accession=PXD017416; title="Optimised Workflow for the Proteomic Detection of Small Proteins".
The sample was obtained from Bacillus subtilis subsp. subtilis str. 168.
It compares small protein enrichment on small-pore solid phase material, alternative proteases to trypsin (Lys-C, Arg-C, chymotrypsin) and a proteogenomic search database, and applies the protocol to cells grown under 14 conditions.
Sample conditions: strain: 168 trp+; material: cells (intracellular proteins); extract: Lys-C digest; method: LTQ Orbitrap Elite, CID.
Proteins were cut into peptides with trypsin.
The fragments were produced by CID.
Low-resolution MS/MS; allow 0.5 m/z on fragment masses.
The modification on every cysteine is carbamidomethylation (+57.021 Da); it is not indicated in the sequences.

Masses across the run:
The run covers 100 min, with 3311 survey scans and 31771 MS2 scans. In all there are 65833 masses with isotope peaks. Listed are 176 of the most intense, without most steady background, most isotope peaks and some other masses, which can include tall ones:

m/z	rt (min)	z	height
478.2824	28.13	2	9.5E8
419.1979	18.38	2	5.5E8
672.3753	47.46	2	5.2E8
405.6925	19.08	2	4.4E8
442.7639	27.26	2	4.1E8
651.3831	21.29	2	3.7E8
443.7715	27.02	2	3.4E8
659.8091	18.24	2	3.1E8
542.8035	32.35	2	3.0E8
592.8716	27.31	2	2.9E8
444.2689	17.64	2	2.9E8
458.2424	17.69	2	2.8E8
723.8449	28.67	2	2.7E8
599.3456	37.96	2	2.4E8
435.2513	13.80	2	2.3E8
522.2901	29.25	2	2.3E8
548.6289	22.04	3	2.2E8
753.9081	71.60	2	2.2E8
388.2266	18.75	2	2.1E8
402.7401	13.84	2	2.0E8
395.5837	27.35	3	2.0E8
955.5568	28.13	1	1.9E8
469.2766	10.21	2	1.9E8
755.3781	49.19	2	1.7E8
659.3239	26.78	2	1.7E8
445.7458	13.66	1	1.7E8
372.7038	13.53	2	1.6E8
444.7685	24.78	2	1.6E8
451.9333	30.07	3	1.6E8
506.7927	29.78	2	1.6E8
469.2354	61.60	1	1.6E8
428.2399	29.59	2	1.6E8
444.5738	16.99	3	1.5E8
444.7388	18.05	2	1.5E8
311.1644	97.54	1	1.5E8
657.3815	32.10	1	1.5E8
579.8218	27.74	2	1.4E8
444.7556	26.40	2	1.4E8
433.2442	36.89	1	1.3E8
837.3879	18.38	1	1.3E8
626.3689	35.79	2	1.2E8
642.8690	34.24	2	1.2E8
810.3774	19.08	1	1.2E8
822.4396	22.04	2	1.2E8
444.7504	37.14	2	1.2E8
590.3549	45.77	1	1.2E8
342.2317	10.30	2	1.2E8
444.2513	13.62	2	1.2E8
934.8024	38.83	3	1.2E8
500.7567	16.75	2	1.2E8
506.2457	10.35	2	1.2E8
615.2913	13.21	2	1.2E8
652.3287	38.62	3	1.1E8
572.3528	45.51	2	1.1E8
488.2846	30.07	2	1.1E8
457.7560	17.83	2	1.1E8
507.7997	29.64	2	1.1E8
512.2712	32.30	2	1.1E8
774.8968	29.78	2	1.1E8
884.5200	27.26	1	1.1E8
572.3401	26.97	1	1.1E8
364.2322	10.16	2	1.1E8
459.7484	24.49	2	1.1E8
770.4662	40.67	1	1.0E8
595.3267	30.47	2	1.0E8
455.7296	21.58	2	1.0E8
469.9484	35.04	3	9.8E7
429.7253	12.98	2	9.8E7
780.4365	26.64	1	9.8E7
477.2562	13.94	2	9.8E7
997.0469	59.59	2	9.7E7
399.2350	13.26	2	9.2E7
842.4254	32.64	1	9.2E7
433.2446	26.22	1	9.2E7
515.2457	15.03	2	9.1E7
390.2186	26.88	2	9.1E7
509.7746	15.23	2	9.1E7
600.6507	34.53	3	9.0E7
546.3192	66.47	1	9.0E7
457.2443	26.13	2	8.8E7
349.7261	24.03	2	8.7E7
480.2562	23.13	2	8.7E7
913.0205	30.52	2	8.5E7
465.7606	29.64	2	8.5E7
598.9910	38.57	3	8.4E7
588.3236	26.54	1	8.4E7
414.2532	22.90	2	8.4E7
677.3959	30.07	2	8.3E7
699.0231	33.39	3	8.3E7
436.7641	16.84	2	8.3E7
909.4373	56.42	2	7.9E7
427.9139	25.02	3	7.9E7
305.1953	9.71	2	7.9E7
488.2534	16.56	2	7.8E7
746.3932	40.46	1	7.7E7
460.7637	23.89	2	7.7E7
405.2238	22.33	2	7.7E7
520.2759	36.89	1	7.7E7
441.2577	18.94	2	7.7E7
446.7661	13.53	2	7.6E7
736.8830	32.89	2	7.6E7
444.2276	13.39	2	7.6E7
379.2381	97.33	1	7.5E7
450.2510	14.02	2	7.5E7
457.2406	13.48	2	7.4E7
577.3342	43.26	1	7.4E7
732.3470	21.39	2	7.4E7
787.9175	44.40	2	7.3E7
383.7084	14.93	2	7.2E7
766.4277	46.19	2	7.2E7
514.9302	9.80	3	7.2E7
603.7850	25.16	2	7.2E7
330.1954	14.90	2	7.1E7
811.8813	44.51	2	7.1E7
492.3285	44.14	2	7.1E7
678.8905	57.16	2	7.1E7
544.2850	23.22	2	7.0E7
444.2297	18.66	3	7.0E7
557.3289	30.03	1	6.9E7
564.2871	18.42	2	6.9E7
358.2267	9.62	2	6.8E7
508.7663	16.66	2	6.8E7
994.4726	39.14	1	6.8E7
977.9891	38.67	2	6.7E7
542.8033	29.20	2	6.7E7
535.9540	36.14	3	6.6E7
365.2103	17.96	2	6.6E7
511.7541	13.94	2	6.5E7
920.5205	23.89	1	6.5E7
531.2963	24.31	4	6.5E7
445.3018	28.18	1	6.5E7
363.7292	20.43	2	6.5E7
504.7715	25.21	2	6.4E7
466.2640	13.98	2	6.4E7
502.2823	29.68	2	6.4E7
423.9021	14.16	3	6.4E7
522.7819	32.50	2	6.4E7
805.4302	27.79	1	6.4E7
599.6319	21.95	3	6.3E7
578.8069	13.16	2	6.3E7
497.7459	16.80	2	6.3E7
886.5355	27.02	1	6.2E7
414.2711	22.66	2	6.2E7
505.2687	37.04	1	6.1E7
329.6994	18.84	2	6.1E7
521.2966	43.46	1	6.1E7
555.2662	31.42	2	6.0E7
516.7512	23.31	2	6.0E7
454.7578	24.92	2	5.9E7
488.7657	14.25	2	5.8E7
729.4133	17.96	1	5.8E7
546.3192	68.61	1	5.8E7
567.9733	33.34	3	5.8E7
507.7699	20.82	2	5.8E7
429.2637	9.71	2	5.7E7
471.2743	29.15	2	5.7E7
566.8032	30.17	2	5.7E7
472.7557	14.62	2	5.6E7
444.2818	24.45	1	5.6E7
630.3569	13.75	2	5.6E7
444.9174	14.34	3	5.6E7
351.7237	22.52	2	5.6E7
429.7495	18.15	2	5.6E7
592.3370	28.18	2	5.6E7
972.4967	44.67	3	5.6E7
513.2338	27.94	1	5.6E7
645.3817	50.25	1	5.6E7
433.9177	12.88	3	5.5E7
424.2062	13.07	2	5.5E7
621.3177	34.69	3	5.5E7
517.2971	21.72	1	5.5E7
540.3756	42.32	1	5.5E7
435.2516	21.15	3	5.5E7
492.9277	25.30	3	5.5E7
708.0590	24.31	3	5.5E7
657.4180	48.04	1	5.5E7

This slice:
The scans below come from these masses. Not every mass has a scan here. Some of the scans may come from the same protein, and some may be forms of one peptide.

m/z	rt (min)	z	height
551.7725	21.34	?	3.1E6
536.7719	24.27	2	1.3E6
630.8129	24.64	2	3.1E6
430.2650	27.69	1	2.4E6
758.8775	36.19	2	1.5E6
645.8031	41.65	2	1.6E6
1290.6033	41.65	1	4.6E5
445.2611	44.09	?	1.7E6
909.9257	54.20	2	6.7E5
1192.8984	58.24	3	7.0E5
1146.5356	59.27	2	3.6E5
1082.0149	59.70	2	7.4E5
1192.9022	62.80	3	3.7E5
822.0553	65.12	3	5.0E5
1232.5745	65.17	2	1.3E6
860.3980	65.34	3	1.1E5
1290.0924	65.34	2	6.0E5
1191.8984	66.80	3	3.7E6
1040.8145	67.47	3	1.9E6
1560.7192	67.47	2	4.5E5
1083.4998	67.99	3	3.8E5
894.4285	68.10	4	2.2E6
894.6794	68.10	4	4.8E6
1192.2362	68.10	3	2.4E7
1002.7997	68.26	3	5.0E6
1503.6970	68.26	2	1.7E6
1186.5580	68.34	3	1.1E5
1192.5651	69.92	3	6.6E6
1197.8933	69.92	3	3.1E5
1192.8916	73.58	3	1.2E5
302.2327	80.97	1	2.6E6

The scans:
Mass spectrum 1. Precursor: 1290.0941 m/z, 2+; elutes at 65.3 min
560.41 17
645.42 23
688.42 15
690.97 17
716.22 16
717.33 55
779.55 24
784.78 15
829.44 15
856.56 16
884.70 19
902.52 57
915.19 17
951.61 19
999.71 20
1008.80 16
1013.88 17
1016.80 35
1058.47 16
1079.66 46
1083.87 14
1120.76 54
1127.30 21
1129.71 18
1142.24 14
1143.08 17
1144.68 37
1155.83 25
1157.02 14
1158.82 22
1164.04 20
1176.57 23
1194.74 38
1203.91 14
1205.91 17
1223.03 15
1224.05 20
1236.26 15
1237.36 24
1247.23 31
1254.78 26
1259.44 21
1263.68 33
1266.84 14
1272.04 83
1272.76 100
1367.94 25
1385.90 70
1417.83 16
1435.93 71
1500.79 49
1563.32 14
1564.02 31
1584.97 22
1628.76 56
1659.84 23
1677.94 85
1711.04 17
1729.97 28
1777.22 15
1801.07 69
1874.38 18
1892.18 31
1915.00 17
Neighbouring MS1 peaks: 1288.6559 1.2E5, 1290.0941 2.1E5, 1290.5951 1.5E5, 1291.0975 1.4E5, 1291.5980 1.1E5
Rank 1: MSDLLQDVNQQLDQTANTLESTD
Assignment confidence: 0.99
Close rivals: none close
Protein: Protein YukE (yukE, C0SP85)
Assignments:
y7	779.55
y9 +TA	951.61
y10 +Q	1079.66
y11 +D	1194.74
y13 +QL	1435.93
y14 +Q	1564.02
y15 +N	1677.94
y17 +DV	1892.18
b5	560.41
b6 +Q	688.42
b8 +DV	902.52
b9 +N	1016.80
b10 +Q	1144.68
b11 +Q	1272.76
b12 +L	1385.90
b13 +D	1500.79
b15 +QT	1729.97
b16 +A	1801.07
b17 +N	1915.00
y13-H2O	1417.83
b8-H2O	884.70
b9-NH3	999.71
b11-H2O	1254.78
b12-H2O	1367.94

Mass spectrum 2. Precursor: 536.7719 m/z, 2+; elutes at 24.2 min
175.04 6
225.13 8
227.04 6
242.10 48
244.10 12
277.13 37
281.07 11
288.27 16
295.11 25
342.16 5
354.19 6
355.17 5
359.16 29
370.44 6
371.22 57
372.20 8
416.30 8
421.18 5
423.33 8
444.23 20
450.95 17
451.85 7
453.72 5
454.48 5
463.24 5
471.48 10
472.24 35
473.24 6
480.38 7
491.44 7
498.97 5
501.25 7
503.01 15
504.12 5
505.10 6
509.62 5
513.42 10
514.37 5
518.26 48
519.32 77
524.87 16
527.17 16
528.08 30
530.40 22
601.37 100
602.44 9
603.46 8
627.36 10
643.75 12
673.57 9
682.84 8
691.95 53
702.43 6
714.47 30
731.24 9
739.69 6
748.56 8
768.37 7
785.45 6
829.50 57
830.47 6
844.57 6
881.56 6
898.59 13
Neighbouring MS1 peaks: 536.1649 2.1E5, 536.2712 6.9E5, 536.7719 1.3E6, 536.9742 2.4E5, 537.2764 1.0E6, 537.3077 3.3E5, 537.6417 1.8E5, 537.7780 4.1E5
Rank 1: DQDIANQIR
Assignment confidence: 0.99
Close rivals: none close
Protein: Protein YukE (yukE, C0SP85)
Assignments:
y1 +R	175.04
y2 +I	288.27
y3 +Q	416.30
y4 +N	530.40
y5 +A	601.37
y6 +I	714.47
y7 +D	829.50
b2 +DQ	244.10
b3 +D	359.16
b4 +I	472.24
b7 +ANQ	785.45
b8 +I	898.59
b2-NH3	227.04
b3-NH3	342.16
b7-NH3	768.37
a4	444.23
precursor-H2O++	528.08
b4 iso1	473.24
y5 iso1	602.44
y7 iso1	830.47

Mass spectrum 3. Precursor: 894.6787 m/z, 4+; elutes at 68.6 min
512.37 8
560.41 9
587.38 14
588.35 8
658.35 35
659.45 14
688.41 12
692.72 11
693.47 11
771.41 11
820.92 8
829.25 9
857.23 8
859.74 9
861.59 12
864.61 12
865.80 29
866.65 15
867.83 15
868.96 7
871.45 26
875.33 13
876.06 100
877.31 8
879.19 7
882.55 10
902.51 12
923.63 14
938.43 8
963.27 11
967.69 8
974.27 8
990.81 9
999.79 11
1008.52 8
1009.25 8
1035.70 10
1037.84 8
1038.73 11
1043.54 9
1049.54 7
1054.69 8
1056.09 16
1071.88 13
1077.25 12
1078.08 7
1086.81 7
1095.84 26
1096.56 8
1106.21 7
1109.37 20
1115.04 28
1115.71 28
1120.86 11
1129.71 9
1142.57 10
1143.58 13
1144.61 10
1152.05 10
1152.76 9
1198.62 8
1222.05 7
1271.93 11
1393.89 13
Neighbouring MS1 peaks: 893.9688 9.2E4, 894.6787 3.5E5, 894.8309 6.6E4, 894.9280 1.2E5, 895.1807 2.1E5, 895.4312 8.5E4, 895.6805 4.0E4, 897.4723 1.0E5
Rank 1: MSDLLQDVNQQLDQTANTLESTDQDIANQIRG with an M+1 precursor
Assignment confidence: 0.80
Close rivals: none close
Protein: Protein YukE (yukE, C0SP85), if the peptide is right
Assignments:
y5	587.38
y6 +A	658.35
y7 +I	771.41
y17++	923.63
y18++ +T	974.27
y20++ +DQ	1095.84
y21++ +L	1152.05
b5	560.41
b6 +Q	688.41
b8 +DV	902.51
b18++	1008.52
y16-H2O++	879.19
y20-H2O++	1086.81
b19-H2O++	1056.09
b25-H2O++	1393.89
y10 or b20++	1129.71
y6 iso1	659.45

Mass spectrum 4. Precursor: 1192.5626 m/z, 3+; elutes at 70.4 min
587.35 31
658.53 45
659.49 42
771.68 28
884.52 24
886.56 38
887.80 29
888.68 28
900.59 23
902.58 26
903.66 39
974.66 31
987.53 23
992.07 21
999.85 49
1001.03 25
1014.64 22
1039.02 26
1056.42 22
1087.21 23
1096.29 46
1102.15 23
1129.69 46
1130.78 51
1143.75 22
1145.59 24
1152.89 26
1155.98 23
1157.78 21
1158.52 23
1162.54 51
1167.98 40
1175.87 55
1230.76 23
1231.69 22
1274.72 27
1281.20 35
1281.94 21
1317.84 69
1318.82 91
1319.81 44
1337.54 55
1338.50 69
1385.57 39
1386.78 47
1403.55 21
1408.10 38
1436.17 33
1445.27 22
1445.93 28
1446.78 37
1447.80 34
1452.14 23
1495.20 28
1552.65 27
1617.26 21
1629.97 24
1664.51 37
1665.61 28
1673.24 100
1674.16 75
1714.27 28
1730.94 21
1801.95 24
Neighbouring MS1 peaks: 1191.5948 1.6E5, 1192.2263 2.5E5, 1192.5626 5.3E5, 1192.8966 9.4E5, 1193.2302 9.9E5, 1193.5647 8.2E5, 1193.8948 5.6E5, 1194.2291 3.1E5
Rank 1: MSDLLQDVNQQLDQTAN[+0.9840]TLESTDQDIANQIRG
Assignment confidence: 0.20
Close rivals: MSDLLQDVNQQLDQ[+0.9840]TANTLESTDQDIANQIRG, 0.20; MSDLLQDVN[+0.9840]QQLDQTANTLESTDQDIANQIRG, 0.15; MSDLLQDVNQ[+0.9840]QLDQTANTLESTDQDIANQIRG, 0.15
Same sequence; the site is what is uncertain.
Protein: Protein YukE (yukE, C0SP85), if the peptide is right
Assignments (best match):
y5	587.35
y6 +A	658.53
y7 +I	771.68
y8 +D	886.56
y9 +Q	1014.64
y10 +D	1129.69
y11 +T	1230.76
y12 +S	1317.84
y13 +E	1446.78
y18++	974.66
y20++ +DQ	1096.29
y21++ +L	1152.89
y24++ +NQQ	1337.54
b8	902.58
b23++	1281.94
b25++ +QD	1403.55
b27++ +IA	1495.20
b28++ +N	1552.65
b30++ +QI	1673.24
y20-H2O++	1087.21
y21-H2O++	1143.75
b8-H2O	884.52
y11 iso1	1231.69
y13 iso1	1447.80

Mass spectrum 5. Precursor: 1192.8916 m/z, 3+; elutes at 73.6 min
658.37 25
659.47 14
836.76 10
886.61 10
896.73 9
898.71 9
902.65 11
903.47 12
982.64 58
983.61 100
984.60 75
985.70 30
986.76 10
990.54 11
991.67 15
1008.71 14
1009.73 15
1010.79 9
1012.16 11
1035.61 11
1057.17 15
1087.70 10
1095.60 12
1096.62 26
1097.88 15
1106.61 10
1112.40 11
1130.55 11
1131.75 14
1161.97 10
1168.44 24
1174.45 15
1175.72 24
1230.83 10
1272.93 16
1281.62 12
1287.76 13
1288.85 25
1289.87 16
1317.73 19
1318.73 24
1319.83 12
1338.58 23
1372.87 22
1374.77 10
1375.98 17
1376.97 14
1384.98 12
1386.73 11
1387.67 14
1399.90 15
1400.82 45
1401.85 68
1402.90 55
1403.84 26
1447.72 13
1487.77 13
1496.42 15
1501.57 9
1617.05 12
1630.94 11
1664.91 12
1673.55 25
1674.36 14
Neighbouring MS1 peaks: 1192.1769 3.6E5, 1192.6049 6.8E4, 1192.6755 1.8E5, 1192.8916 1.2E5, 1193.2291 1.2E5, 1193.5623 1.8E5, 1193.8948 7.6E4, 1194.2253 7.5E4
Rank 1: MSDLLQDVN[+0.9840]QQLDQTANTLESTDQ[+0.9840]DIANQIRG
Assignment confidence: 0.10
Close rivals: MSDLLQDVNQQ[+0.9840]LDQTANTLESTDQ[+0.9840]DIANQIRG, 0.10; MSDLLQDVNQ[+0.9840]QLDQTANTLESTDQ[+0.9840]DIANQIRG, 0.05
Same sequence; the site is what is uncertain.
Protein: Protein YukE (yukE, C0SP85), if the peptide is right
Assignments (best match):
y6	658.37
y8 +DI	886.61
y10 +DQ[+0.9840]	1130.55
y12 +ST	1318.73
y13 +E	1447.72
y24++	1338.58
y25++ +V	1387.67
b12	1386.73
b13 +D	1501.57
b23++	1281.62
b29++	1617.05
b30++ +I	1673.55
y6 iso1	659.47
y12 iso1	1319.83

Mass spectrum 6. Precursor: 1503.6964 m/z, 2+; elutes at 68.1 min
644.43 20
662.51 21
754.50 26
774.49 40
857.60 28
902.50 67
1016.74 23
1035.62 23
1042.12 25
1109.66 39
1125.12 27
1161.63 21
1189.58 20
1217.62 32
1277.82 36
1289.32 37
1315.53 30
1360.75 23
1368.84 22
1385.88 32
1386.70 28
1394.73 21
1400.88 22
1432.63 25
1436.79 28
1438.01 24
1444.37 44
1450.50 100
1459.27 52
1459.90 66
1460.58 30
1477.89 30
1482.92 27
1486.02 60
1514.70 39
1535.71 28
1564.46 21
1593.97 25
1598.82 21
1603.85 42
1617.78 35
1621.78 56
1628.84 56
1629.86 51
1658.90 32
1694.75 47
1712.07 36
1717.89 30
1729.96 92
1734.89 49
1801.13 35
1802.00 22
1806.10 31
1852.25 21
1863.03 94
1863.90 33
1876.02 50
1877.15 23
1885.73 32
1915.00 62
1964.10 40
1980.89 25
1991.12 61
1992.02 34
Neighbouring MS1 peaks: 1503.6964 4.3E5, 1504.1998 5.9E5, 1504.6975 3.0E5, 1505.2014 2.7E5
Compared with scan 1, this peptide measures about 427.20 Da heavier. Shared peaks include scan 1's b8, b9, b12, b15 and b17. Moved by the same mass: that scan's y11 to 1621.78 (y15 here), y13 to 1863.03 (y17 here), y14 to 1991.12 (y18 here).
Rank 1: MSDLLQDVNQQLDQTANTLESTDQDIA
Assignment confidence: 0.90
Close rivals: none close
Protein: Protein YukE (yukE, C0SP85)
Assignments:
y6	662.51
y12	1277.82
y15 +DQT	1621.78
y16 +L	1734.89
y17 +Q	1863.03
y18 +Q	1991.12
b8	902.50
b9 +N	1016.74
b12 +QQL	1385.88
b14 +DQ	1628.84
b15 +T	1729.96
b17 +AN	1915.00
y6-H2O	644.43
y11-NH3	1189.58
y13-H2O	1360.75
y16-NH3	1717.89
b12-NH3	1368.84
b13-H2O	1482.92
b12 iso1	1386.70
b14 iso1	1629.86
y17 iso1	1863.90
y18 iso1	1992.02

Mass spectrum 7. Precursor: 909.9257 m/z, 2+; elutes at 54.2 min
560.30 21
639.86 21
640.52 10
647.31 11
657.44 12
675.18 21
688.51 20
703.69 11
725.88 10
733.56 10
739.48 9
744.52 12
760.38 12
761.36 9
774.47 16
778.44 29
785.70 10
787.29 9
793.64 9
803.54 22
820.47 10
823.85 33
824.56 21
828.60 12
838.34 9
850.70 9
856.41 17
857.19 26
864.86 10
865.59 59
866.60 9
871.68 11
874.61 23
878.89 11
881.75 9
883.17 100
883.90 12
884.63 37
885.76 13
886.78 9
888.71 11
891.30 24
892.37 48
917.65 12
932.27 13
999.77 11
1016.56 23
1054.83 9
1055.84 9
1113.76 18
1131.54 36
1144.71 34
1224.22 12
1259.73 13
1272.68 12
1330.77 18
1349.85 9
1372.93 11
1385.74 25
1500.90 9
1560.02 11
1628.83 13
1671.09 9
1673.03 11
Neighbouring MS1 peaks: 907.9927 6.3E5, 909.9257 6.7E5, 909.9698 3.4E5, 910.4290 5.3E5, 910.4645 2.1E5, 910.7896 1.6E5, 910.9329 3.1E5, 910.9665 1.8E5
Relative to scan 1, the neutral mass is about 760.34 Da lighter. Shared peaks include scan 1's b5, b6, b10, b11, b12 and b13. Shifted by that mass: that scan's y13 to 675.18 (y6 here), y15 to 917.65 (y8 here), y17 to 1131.54 (y10 here).
Rank 1: MSDLLQDVNQQLDQTA
Assignment confidence: 0.99
Close rivals: none close
Protein: Protein YukE (yukE, C0SP85)
Assignments:
y6	675.18
y8 +NQ	917.65
y10 +DV	1131.54
y11 +Q	1259.73
y12 +L	1372.93
b5	560.30
b6 +Q	688.51
b10	1144.71
b11 +Q	1272.68
b12 +L	1385.74
b13 +D	1500.90
b14 +Q	1628.83
y6-H2O	657.44
b8-H2O	884.63
y7 or b7	803.54
y9 or b9	1016.56
b8-H2O iso1	885.76

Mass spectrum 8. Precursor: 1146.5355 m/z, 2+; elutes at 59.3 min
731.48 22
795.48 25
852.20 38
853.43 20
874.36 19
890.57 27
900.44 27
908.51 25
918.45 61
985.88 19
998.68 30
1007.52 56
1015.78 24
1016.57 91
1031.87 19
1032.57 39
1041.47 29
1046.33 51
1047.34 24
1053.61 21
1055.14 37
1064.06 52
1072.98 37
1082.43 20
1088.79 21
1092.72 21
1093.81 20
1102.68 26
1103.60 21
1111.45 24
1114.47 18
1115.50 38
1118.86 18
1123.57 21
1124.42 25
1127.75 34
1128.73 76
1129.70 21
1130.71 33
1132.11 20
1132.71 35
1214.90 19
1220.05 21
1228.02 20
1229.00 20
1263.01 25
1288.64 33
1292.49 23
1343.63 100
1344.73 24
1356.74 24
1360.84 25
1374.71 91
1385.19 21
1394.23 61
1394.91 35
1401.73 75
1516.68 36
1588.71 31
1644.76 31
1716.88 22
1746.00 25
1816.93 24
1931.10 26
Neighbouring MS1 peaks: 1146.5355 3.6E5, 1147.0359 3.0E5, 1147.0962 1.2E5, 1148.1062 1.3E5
Rank 1: M[+15.9949]SDLLQDVNQQLDQTANTLE
Assignment confidence: 0.99
Close rivals: none close
Protein: Protein YukE (yukE, C0SP85)
Assignments:
y10	1132.71
y12 +NQ	1374.71
y14 +DV	1588.71
y15 +Q	1716.88
b8	918.45
b9 +N	1032.57
b11 +QQ	1288.64
b12 +L	1401.73
b13 +D	1516.68
b14 +Q	1644.76
b16 +TA	1816.93
y8-NH3	874.36
y12-H2O	1356.74
b8-H2O	900.44
a8	890.57

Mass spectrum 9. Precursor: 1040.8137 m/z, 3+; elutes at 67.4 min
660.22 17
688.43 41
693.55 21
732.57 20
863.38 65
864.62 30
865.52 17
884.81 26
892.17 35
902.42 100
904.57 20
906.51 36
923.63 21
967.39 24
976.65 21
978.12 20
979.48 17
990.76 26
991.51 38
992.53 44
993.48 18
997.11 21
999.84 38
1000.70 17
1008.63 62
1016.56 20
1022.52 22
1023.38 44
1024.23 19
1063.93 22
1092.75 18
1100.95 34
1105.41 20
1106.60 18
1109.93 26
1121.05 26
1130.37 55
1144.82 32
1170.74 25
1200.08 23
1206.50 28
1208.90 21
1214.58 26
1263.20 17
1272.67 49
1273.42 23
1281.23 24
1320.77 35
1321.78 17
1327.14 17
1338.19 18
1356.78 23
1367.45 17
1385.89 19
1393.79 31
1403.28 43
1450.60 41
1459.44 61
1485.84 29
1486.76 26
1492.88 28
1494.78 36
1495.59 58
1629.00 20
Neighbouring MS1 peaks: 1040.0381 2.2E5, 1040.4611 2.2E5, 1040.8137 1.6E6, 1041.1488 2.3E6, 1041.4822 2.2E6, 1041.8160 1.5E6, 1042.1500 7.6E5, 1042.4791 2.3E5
Compared with scan 6, the neutral mass is about 114.04 Da heavier. Shared peaks include scan 6's b8, b9, b12 and b14.
Rank 1: MSDLLQDVNQQLDQTANTLESTDQDIAN
Assignment confidence: 0.90
Close rivals: none close
Protein: Protein YukE (yukE, C0SP85)
Assignments:
y8	863.38
y9 +E	992.53
y10 +L	1105.41
y11 +T	1206.50
y12 +N	1320.77
y14 +TA	1492.88
b6	688.43
b8 +DV	902.42
b9 +N	1016.56
b10 +Q	1144.82
b11 +Q	1272.67
b12 +L	1385.89
b14 +DQ	1629.00
b18++	1008.63
b23++	1281.23
b26++ +QDI	1459.44
b27++ +A	1494.78
b16-H2O++	892.17
b18-H2O++	999.84
b25-H2O++	1393.79
b27-H2O++	1485.84
y9 iso1	993.48
y12 iso1	1321.78

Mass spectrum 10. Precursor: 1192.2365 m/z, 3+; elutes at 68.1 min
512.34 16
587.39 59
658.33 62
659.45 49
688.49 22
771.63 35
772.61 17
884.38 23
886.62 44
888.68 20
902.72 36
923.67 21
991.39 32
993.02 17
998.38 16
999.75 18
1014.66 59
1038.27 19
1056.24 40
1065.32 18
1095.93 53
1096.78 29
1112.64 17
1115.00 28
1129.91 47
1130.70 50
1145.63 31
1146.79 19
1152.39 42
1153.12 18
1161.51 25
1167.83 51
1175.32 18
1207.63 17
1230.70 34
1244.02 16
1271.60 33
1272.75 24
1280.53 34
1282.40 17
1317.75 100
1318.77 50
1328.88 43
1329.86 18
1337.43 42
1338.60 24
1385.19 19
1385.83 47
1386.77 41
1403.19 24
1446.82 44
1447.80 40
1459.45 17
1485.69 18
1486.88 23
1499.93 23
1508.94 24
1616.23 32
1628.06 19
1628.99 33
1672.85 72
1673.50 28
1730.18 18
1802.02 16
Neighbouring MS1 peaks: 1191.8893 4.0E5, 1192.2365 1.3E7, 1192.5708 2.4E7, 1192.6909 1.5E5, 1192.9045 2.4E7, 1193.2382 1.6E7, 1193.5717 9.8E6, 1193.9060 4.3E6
Relative to scan 9, this peptide measures about 454.27 Da heavier. Shared peaks include scan 9's b6, b12, b14 and b26++. Moved by the same mass: that scan's y8 to 1317.75 (y12 here), y9 to 1446.82 (y13 here).
Rank 1: MSDLLQDVNQQLDQTANTLESTDQDIANQIRG
Assignment confidence: 0.99
Close rivals: none close
Protein: Protein YukE (yukE, C0SP85)
Assignments:
y5	587.39
y6 +A	658.33
y7 +I	771.63
y8 +D	886.62
y9 +Q	1014.66
y11 +TD	1230.70
y12 +S	1317.75
y13 +E	1446.82
y17++	923.67
y19++ +QT	1038.27
y20++ +D	1095.93
y21++ +L	1152.39
y23++ +QQ	1280.53
y24++ +N	1337.43
b6	688.49
b12	1385.83
b14 +DQ	1628.99
b19++	1065.32
b20++ +E	1129.91
b26++	1459.45
b29++ +ANQ	1616.23
y10-NH3	1112.64
b18-H2O++	999.75
b19-H2O++	1056.24
y7 iso1	772.61
y12 iso1	1318.77
y13 iso1	1447.80

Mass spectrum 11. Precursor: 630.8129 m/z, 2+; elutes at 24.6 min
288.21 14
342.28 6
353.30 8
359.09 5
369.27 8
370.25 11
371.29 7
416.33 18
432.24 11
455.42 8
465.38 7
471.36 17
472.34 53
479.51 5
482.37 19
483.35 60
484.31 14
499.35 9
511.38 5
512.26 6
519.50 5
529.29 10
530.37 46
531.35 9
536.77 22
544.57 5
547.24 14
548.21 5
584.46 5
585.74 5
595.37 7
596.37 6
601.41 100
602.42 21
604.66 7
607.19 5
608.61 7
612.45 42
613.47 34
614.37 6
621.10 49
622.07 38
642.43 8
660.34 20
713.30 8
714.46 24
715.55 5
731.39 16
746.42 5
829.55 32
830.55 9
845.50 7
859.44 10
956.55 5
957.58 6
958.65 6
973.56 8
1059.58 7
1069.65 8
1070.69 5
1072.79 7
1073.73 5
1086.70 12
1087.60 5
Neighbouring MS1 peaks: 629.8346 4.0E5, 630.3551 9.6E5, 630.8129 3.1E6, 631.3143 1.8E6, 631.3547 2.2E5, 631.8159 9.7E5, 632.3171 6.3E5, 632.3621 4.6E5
Against scan 2, this peptide measures about 188.08 Da heavier. The peaks in common include scan 2's y2, y3, y4, y5, y6 and y7. Moved by the same mass: that scan's b2 to 432.24 (b4 here), b3 to 547.24 (b5 here), b4 to 660.34 (b6 here), b7 to 973.56 (b9 here), b8 to 1086.70 (b10 here).
Rank 1: STDQDIANQIR
Assignment confidence: 0.99
Close rivals: none close
Protein: Protein YukE (yukE, C0SP85)
Assignments:
y2 +IR	288.21
y3 +Q	416.33
y4 +N	530.37
y5 +A	601.41
y6 +I	714.46
y7 +D	829.55
y8 +Q	957.58
y8++	479.51
y9++ +D	536.77
b4	432.24
b5 +D	547.24
b6 +I	660.34
b7 +A	731.39
b8 +N	845.50
b9 +Q	973.56
b10 +I	1086.70
y4-H2O	512.26
y5-NH3	584.46
b5-H2O	529.29
b6-H2O	642.43
b7-H2O	713.30
b9-NH3	956.55
y4 iso1	531.35
b5 iso1	548.21
y5 iso1	602.42
y6 iso1	715.55
y7 iso1	830.55
b10 iso1	1087.60

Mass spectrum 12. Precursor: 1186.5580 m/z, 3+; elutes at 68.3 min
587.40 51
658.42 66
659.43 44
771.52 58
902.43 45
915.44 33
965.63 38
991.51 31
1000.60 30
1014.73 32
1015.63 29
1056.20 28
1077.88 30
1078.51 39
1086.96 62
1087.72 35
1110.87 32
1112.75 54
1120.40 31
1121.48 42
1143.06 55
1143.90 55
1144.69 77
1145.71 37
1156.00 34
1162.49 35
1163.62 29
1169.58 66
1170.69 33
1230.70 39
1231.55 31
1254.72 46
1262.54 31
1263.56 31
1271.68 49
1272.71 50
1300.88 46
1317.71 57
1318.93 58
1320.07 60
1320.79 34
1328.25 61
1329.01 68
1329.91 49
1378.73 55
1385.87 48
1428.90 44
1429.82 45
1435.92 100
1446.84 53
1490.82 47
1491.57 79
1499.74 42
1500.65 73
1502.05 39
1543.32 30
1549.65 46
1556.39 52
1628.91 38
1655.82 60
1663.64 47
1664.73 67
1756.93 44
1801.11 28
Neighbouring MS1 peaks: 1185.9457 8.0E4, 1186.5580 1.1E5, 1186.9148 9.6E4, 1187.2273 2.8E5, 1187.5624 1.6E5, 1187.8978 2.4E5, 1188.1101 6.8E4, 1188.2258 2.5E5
Compared with scan 10, this peptide measures about 17.04 Da lighter. Shared peaks include scan 10's b14, y5, y6, y7, y9, y11, y12 and y13. Moved by the same mass, divided by the ion's charge: scan 10's y20++ to 1086.96, y21++ to 1143.90, y23++ to 1271.68, y24++ to 1329.01.
Rank 1: MSDLLQDVNQQLDQTAN[-17.0265]TLESTDQDIANQIRG
Assignment confidence: 0.55
Close rivals: MSDLLQDVNQQLDQ[-17.0265]TANTLESTDQDIANQIRG, 0.10
Same sequence; the site is what is uncertain.
Protein: Protein YukE (yukE, C0SP85), if the peptide is right
Assignments (best match):
y5	587.40
y6 +A	658.42
y7 +I	771.52
y9 +QD	1014.73
y11 +TD	1230.70
y12 +S	1317.71
y13 +E	1446.84
y18++	965.63
y20++ +DQ	1086.96
y21++ +L	1143.90
y23++ +QQ	1271.68
y24++ +N	1329.01
y26++ +DV	1435.92
y27++ +Q	1499.74
y28++ +L	1556.39
b8	902.43
b10 +NQ	1144.69
b14	1628.91
b16 +TA	1801.11
b28++	1543.32
y20-H2O++	1077.88
b23++ or b11	1272.71
b10 iso1	1145.71
y11 iso1	1231.55

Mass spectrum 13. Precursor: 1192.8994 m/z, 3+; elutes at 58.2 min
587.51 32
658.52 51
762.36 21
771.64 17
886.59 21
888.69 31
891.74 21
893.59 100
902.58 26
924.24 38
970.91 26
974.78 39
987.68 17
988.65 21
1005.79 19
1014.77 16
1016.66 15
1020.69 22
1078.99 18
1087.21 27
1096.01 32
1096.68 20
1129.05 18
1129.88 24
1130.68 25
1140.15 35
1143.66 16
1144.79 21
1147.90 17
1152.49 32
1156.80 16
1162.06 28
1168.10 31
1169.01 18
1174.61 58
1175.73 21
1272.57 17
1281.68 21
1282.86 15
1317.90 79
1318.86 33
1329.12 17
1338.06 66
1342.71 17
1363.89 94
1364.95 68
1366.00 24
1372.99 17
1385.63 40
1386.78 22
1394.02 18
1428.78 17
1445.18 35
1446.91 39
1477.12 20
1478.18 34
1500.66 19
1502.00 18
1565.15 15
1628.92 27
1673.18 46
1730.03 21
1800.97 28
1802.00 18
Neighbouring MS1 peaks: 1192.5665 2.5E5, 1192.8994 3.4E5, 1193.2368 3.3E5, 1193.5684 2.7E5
Rank 1: MSDLLQDVNQQLDQTAN[+0.9840]TLESTDQDIANQIRG with an M+1 precursor
Assignment confidence: 0.85
Close rivals: none close
Protein: Protein YukE (yukE, C0SP85)
Assignments:
y5	587.51
y6 +A	658.52
y7 +I	771.64
y8 +D	886.59
y9 +Q	1014.77
y12 +STD	1317.90
y13 +E	1446.91
y16++ +N[+0.9840]TL	888.69
y17++ +A	924.24
y18++ +T	974.78
y20++ +DQ	1096.01
y21++ +L	1152.49
y24++ +NQQ	1338.06
b8	902.58
b9 +N	1016.66
b10 +Q	1144.79
b14	1628.92
b15 +T	1730.03
b16 +A	1800.97
b23++	1281.68
b30++	1673.18
y13-H2O	1428.78
y20-H2O++	1087.21
y21-H2O++	1143.66
a9	988.65
y12 iso1	1318.86
b16 iso1	1802.00

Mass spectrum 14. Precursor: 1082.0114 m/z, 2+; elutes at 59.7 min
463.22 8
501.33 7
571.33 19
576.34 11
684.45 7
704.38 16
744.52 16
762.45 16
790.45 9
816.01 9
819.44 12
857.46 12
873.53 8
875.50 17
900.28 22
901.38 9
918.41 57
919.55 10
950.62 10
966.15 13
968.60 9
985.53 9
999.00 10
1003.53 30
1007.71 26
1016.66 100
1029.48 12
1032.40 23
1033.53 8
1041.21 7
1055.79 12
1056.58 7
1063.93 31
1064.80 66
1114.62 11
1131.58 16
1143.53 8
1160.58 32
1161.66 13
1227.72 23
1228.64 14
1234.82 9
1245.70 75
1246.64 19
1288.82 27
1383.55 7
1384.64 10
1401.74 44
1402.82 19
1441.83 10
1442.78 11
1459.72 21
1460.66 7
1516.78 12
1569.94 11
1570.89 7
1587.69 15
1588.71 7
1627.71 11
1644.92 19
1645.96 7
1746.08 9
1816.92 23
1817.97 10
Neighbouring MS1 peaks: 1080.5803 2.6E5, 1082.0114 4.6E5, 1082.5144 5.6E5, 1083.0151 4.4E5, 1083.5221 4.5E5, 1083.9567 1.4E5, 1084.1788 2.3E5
Relative to scan 8, this peptide measures about 129.05 Da lighter. Recurring here: scan 8's b8, b9, b12, b13, b14 and b16. Moved by the same mass: scan 8's y10 to 1003.53 (y9 here), y12 to 1245.70 (y11 here), y14 to 1459.72 (y13 here), y15 to 1587.69 (y14 here).
Rank 1: M[+15.9949]SDLLQDVNQQLDQTANTL
Assignment confidence: 0.99
Close rivals: none close
Protein: Protein YukE (yukE, C0SP85)
Assignments:
y7	762.45
y8 +L	875.50
y9 +Q	1003.53
y10 +Q	1131.58
y11 +N	1245.70
y13 +DV	1459.72
y14 +Q	1587.69
b4	463.22
b5 +L	576.34
b6 +Q	704.38
b7 +D	819.44
b8 +V	918.41
b9 +N	1032.40
b10 +Q	1160.58
b12 +QL	1401.74
b13 +D	1516.78
b14 +Q	1644.92
b16 +TA	1816.92
y5-H2O	501.33
y8-H2O	857.46
y9-H2O	985.53
y10-NH3	1114.62
y11-H2O	1227.72
y13-H2O	1441.83
y13-NH3	1442.78
b10-NH3	1143.53
b12-NH3	1384.64
b14-NH3	1627.71
b8 iso1	919.55
b9 iso1	1033.53
b10 iso1	1161.66
y11 iso1	1246.64
b12 iso1	1402.82
y13 iso1	1460.66
y14 iso1	1588.71
b14 iso1	1645.96
b16 iso1	1817.97

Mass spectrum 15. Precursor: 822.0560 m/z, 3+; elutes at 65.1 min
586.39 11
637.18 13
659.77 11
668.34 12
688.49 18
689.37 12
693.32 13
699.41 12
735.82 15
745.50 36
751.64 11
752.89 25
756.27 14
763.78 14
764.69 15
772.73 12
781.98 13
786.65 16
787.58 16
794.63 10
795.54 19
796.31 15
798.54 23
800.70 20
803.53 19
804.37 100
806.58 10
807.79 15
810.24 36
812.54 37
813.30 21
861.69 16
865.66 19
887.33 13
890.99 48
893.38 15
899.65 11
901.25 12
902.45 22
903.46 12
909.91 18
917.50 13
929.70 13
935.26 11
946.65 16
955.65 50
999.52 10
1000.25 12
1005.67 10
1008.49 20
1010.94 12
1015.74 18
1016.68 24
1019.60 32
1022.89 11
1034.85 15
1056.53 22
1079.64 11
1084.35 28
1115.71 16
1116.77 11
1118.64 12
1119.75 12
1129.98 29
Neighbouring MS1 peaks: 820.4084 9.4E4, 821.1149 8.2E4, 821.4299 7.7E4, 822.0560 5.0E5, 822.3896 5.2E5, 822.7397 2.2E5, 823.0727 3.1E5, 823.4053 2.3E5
Compared with scan 1, the neutral mass is about 115.03 Da lighter. The peaks in common include scan 1's b6, b8 and b9. Moved by the same mass: scan 1's y11 to 1079.64 (y10 here).
Rank 1: MSDLLQDVNQQLDQTANTLEST
Assignment confidence: 0.85
Close rivals: none close
Protein: Protein YukE (yukE, C0SP85)
Assignments:
y10	1079.64
b6	688.49
b7 +D	803.53
b8 +V	902.45
b9 +N	1016.68
b11++ +QQ	637.18
b15++	865.66
b16++ +A	901.25
b8 iso1	903.46

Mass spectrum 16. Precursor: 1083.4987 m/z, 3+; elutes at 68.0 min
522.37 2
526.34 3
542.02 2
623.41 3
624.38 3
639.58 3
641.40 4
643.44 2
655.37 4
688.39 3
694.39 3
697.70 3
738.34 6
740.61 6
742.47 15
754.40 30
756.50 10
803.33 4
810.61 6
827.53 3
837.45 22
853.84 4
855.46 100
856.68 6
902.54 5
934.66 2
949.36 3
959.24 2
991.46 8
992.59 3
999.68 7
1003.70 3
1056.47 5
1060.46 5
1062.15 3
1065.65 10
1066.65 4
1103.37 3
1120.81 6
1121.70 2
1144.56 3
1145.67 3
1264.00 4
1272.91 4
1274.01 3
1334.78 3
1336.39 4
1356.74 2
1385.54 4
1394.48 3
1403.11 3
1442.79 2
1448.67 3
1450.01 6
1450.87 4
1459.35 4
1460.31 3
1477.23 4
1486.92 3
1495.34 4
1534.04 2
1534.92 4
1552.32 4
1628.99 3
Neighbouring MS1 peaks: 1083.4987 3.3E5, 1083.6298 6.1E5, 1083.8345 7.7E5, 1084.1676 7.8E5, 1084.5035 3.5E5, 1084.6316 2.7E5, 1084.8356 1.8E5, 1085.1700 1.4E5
Compared with scan 9, the neutral mass is about 128.06 Da heavier. Recurring here: that scan's b8, b10, b14 and b26++. Moved by the same mass: scan 9's y8 to 991.46 (y9 here), y11 to 1334.78 (y12 here), y12 to 1448.67 (y13 here).
Rank 1: MSDLLQDVNQQLDQTANTLESTDQDIANQ
Assignment confidence: 0.90
Close rivals: none close
Protein: Protein YukE (yukE, C0SP85)
Assignments:
y9	991.46
y12 +TLE	1334.78
y13 +N	1448.67
b8	902.54
b10 +NQ	1144.56
b14	1628.99
b26++	1459.35
y9 iso1	992.59

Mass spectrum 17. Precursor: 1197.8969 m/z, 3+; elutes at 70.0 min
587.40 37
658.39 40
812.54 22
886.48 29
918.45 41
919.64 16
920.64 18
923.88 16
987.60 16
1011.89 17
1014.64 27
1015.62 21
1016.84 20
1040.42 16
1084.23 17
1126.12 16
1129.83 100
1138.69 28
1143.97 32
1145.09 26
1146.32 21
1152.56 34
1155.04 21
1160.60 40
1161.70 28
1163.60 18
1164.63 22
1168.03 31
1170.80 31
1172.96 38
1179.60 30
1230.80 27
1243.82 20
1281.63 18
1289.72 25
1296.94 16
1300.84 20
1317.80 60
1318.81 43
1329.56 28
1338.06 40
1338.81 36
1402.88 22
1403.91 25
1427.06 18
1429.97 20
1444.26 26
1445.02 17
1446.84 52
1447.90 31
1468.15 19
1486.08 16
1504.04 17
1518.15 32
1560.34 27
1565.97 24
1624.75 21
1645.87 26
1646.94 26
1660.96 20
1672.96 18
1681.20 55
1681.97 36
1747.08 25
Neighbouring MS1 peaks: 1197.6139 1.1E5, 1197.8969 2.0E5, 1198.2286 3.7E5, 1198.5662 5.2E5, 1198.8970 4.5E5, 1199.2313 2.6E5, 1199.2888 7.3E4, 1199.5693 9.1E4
Rank 1: M[+15.9949]SDLLQDVNQQLDQTAN[+0.9840]TLESTDQDIANQIRG
Assignment confidence: 0.35
Close rivals: M[+15.9949]SDLLQDVNQQLDQ[+0.9840]TANTLESTDQDIANQIRG, 0.30; M[+15.9949]SDLLQDVNQQ[+0.9840]LDQTANTLESTDQDIANQIRG, 0.10; M[+15.9949]SDLLQDVN[+0.9840]QQLDQTANTLESTDQDIANQIRG, 0.05
Same sequence; the site is what is uncertain.
Protein: Protein YukE (yukE, C0SP85), if the peptide is right
Assignments (best match):
y5	587.40
y6 +A	658.39
y8 +DI	886.48
y9 +Q	1014.64
y11 +TD	1230.80
y12 +S	1317.80
y13 +E	1446.84
y15 +TL	1660.96
y17++ +AN[+0.9840]	923.88
y21++	1152.56
y24++ +NQQ	1338.06
b8	918.45
b10 +NQ	1160.60
b23++	1289.72
b28++	1560.34
b30++ +QI	1681.20
b8 iso1	919.64
y9 iso1	1015.62
b10 iso1	1161.70
y12 iso1	1318.81
y13 iso1	1447.90

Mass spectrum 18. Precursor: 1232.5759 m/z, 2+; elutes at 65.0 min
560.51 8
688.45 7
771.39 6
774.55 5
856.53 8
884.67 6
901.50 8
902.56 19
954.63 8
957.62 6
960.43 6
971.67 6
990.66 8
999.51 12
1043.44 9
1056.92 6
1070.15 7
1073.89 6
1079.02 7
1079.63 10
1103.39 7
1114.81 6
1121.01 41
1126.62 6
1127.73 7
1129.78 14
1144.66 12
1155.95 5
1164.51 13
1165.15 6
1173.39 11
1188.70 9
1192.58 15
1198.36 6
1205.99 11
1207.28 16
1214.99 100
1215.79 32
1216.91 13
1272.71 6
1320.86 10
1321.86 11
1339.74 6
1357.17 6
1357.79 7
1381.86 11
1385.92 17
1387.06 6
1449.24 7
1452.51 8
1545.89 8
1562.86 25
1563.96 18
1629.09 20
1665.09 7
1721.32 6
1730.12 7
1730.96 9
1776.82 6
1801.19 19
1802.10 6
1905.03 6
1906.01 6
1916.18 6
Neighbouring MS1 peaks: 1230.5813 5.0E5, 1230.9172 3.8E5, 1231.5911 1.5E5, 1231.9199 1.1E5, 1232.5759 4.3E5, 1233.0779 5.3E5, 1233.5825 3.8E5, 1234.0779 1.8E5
Same neutral mass as scan 15, in a different charge state and at about the same time. Shared peaks include that scan's b6, b8 and y10.
Rank 1: MSDLLQDVNQQLDQTANTLEST
Assignment confidence: 0.90
Close rivals: none close
Protein: Protein YukE (yukE, C0SP85)
Assignments:
y10	1079.63
y11 +L	1192.58
y12 +Q	1320.86
y14 +NQ	1562.86
y16 +DV	1776.82
y17 +Q	1905.03
b5	560.51
b6 +Q	688.45
b8 +DV	902.56
b10 +NQ	1144.66
b11 +Q	1272.71
b12 +L	1385.92
b14 +DQ	1629.09
b15 +T	1730.12
b16 +A	1801.19
y14-NH3	1545.89
b8-H2O	884.67
b9-NH3	999.51
b10-H2O	1126.62
b10-NH3	1127.73
a12	1357.79
b12 iso1	1387.06
y14 iso1	1563.96
b15 iso1	1730.96
b16 iso1	1802.10
y17 iso1	1906.01

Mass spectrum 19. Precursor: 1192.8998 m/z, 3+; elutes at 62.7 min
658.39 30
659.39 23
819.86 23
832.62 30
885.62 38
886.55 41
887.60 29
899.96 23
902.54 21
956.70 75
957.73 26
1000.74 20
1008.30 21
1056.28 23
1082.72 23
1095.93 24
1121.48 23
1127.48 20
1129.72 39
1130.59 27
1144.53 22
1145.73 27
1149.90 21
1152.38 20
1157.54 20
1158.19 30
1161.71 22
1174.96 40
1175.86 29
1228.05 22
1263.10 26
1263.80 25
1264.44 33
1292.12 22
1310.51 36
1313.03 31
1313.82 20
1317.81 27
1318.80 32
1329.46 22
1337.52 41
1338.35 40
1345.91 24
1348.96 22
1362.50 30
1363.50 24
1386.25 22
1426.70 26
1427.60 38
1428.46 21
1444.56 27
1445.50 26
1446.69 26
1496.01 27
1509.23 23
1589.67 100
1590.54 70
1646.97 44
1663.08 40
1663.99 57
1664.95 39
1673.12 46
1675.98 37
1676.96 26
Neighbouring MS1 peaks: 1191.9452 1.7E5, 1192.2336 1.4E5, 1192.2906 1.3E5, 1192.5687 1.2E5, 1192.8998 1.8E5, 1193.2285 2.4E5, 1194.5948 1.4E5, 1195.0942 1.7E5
Rank 1: MSDLLQDVN[+0.9840]QQLDQTANTLESTDQDIANQIRG with an M+1 precursor
Assignment confidence: 0.25
Close rivals: MSDLLQDVNQQ[+0.9840]LDQTANTLESTDQDIANQIRG with an M+1 precursor, 0.10; MSDLLQDVNQQ[+0.9840]LDQTAN[+0.9840]TLESTDQDIANQIRG, 0.10; MSDLLQDVNQQ[+0.9840]LDQ[+0.9840]TANTLESTDQDIANQIRG, 0.10
Protein: Protein YukE (yukE, C0SP85), if the peptide is right
Assignments (best match):
y6	658.39
y8 +DI	886.55
y10 +DQ	1129.72
y12 +ST	1317.81
y13 +E	1446.69
y20++	1095.93
y21++ +L	1152.38
y24++ +N[+0.9840]QQ	1337.52
y26++ +DV	1444.56
b8	902.54
b10 +N[+0.9840]Q	1145.73
b24++	1345.91
b30++	1673.12
b10-H2O	1127.48
b30-H2O++	1663.99
y8 iso1	887.60
y10 iso1	1130.59

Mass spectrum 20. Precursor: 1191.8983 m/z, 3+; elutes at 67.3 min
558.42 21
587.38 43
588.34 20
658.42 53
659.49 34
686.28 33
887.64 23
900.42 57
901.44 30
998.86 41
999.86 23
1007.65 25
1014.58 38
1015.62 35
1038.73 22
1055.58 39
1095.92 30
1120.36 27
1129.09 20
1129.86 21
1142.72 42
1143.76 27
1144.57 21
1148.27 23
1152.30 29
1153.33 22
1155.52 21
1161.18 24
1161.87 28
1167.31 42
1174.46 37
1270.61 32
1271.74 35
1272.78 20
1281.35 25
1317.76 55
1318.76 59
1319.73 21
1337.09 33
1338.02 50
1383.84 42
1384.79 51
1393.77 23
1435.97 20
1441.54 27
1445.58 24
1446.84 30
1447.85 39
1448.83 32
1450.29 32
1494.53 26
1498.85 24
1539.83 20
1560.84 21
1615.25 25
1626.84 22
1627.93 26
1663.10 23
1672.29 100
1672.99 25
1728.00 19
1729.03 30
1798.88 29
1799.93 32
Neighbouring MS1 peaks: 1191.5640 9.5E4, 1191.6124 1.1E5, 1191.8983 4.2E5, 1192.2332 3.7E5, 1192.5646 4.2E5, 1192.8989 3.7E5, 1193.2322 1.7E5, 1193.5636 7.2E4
Rank 1: M[+15.9949]SDLLQ[-17.0265]DVNQQLDQTANTLESTDQDIANQIRG
Assignment confidence: 0.25
Close rivals: M[+15.9949]SDLLQDVN[-17.0265]QQLDQTANTLESTDQDIANQIRG, 0.05
Same sequence; the site is what is uncertain.
Protein: Protein YukE (yukE, C0SP85), if the peptide is right
Assignments (best match):
y5	587.38
y6 +A	658.42
y9 +QDI	1014.58
y10 +D	1129.86
y12 +ST	1317.76
y13 +E	1446.84
y20++	1095.92
y21++ +L	1152.30
y24++ +NQQ	1337.09
b11	1271.74
b12 +L	1384.79
b14 +DQ	1627.93
b15 +T	1729.03
b16++ +A	900.42
b20++	1129.09
b27++	1494.53
b29++ +NQ	1615.25
b5-H2O	558.42
b19-H2O++	1055.58
b20-H2O++	1120.36
b30-H2O++	1663.10
y5 iso1	588.34
b11 iso1	1272.78

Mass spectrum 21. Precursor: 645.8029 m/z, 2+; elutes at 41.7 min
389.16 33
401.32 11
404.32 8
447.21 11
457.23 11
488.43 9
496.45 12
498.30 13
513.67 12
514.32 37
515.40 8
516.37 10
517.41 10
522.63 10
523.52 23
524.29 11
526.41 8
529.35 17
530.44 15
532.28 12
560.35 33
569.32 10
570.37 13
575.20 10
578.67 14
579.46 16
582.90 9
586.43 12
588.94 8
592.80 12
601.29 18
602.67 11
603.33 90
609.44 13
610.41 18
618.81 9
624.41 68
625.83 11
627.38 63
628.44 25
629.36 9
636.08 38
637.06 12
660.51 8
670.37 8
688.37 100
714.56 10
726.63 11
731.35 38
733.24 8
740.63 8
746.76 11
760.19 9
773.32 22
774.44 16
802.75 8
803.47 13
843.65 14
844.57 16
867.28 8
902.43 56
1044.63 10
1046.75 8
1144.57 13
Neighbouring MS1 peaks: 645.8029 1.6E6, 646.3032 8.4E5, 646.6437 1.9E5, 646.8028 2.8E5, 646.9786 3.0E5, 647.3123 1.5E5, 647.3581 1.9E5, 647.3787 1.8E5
Relative to scan 7, this peptide measures about 528.25 Da lighter. The peaks in common include that scan's b5, b6 and b10. Moved by the same mass: that scan's y8 to 389.16 (y3 here), y10 to 603.33 (y5 here), y11 to 731.35 (y6 here), y12 to 844.57 (y7 here).
Rank 1: MSDLLQDVNQQ
Assignment confidence: 0.99
Close rivals: none close
Protein: Protein YukE (yukE, C0SP85)
Assignments:
y3 +NQQ	389.16
y4 +V	488.43
y5 +D	603.33
y6 +Q	731.35
y7 +L	844.57
b4	447.21
b5 +L	560.35
b6 +Q	688.37
b7 +D	803.47
b8 +V	902.43
b10 +NQ	1144.57
b6-H2O	670.37
a6	660.51

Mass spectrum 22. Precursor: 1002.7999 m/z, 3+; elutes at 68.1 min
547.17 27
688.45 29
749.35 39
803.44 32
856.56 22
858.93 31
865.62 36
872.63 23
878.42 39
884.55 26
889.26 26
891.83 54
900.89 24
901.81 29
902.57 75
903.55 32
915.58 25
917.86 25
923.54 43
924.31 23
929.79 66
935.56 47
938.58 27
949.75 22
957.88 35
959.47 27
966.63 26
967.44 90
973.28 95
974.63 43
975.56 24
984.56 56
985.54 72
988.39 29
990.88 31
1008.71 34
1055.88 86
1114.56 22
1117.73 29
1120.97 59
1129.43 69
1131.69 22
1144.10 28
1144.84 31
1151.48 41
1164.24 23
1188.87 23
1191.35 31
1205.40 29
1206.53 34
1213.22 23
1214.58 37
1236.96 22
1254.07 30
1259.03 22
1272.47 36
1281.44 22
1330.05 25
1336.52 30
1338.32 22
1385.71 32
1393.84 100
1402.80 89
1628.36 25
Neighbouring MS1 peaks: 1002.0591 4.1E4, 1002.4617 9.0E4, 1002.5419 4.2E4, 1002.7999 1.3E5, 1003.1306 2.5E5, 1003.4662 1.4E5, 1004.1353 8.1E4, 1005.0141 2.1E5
Relative to scan 9, this peptide measures about 114.04 Da lighter. The peaks in common include scan 9's b6, b8, b12, b18++ and b23++. Moved by the same mass, divided by the ion's charge: scan 9's b26++ to 1402.80 (b25++ here), y8 to 749.35 (y7 here), y9 to 878.42 (y8 here), y12 to 1206.53 (y11 here).
Rank 1: MSDLLQDVNQQLDQTANTLESTDQDIA
Assignment confidence: 0.90
Close rivals: none close
Protein: Protein YukE (yukE, C0SP85)
Assignments:
y7	749.35
y8 +E	878.42
y11 +NTL	1206.53
b6	688.45
b7 +D	803.44
b8 +V	902.57
b12	1385.71
b15++ +DQT	865.62
b16++ +A	900.89
b17++ +N	957.88
b18++ +T	1008.71
b20++ +LE	1129.43
b23++ +STD	1281.44
b25++ +QD	1402.80
b15-H2O++	856.56
b21-H2O++	1164.24
b22-H2O++	1214.58
b25-H2O++	1393.84
b11 or b23-H2O++	1272.47
b8 iso1	903.55

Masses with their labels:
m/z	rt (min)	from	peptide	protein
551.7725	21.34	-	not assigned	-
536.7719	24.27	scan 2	DQDIANQIR	yukE
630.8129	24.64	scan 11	STDQDIANQIR	yukE
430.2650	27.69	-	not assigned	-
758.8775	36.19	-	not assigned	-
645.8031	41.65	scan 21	MSDLLQDVNQQ	yukE
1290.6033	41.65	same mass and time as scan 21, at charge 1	MSDLLQDVNQQ	yukE
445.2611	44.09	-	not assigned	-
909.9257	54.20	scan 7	MSDLLQDVNQQLDQTA	yukE
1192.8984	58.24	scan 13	MSDLLQDVNQQLDQTAN[+0.9840]TLESTDQDIANQIRG with an M+1 precursor	yukE
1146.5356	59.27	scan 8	M[+15.9949]SDLLQDVNQQLDQTANTLE	yukE
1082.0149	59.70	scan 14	M[+15.9949]SDLLQDVNQQLDQTANTL	yukE
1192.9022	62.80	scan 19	MSDLLQDVN[+0.9840]QQLDQTANTLESTDQDIANQIRG with an M+1 precursor (only a guess)	yukE, if the peptide is right
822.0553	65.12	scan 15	MSDLLQDVNQQLDQTANTLEST	yukE
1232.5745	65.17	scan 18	MSDLLQDVNQQLDQTANTLEST	yukE
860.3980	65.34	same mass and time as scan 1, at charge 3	MSDLLQDVNQQLDQTANTLESTD	yukE
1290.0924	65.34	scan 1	MSDLLQDVNQQLDQTANTLESTD	yukE
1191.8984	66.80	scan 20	M[+15.9949]SDLLQ[-17.0265]DVNQQLDQTANTLESTDQDIANQIRG (only a guess)	yukE, if the peptide is right
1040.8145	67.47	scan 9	MSDLLQDVNQQLDQTANTLESTDQDIAN	yukE
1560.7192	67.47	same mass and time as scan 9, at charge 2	MSDLLQDVNQQLDQTANTLESTDQDIAN	yukE
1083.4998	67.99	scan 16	MSDLLQDVNQQLDQTANTLESTDQDIANQ	yukE
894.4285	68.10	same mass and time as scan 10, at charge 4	MSDLLQDVNQQLDQTANTLESTDQDIANQIRG	yukE
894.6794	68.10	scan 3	MSDLLQDVNQQLDQTANTLESTDQDIANQIRG with an M+1 precursor (uncertain)	yukE, if the peptide is right
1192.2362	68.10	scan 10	MSDLLQDVNQQLDQTANTLESTDQDIANQIRG	yukE
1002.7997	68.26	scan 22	MSDLLQDVNQQLDQTANTLESTDQDIA	yukE
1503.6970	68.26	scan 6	MSDLLQDVNQQLDQTANTLESTDQDIA	yukE
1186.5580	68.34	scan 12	MSDLLQDVNQQLDQTAN[-17.0265]TLESTDQDIANQIRG (uncertain)	yukE, if the peptide is right
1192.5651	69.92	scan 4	MSDLLQDVNQQLDQTAN[+0.9840]TLESTDQDIANQIRG (only a guess)	yukE, if the peptide is right
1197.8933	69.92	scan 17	M[+15.9949]SDLLQDVNQQLDQTAN[+0.9840]TLESTDQDIANQIRG (only a guess)	yukE, if the peptide is right
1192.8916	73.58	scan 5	MSDLLQDVN[+0.9840]QQLDQTANTLESTDQ[+0.9840]DIANQIRG (only a guess)	yukE, if the peptide is right
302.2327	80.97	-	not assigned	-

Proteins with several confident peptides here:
- Scans 1, 2, 6, 7, 8, 9, 10, 11, 13, 14, 15, 16, 18, 21 and 22: 12 peptides of Protein YukE (yukE, C0SP85). These scans cover residues 66-97 of its 97 residues. Scans 3, 4, 5, 12, 17, 19 and 20 may belong here too.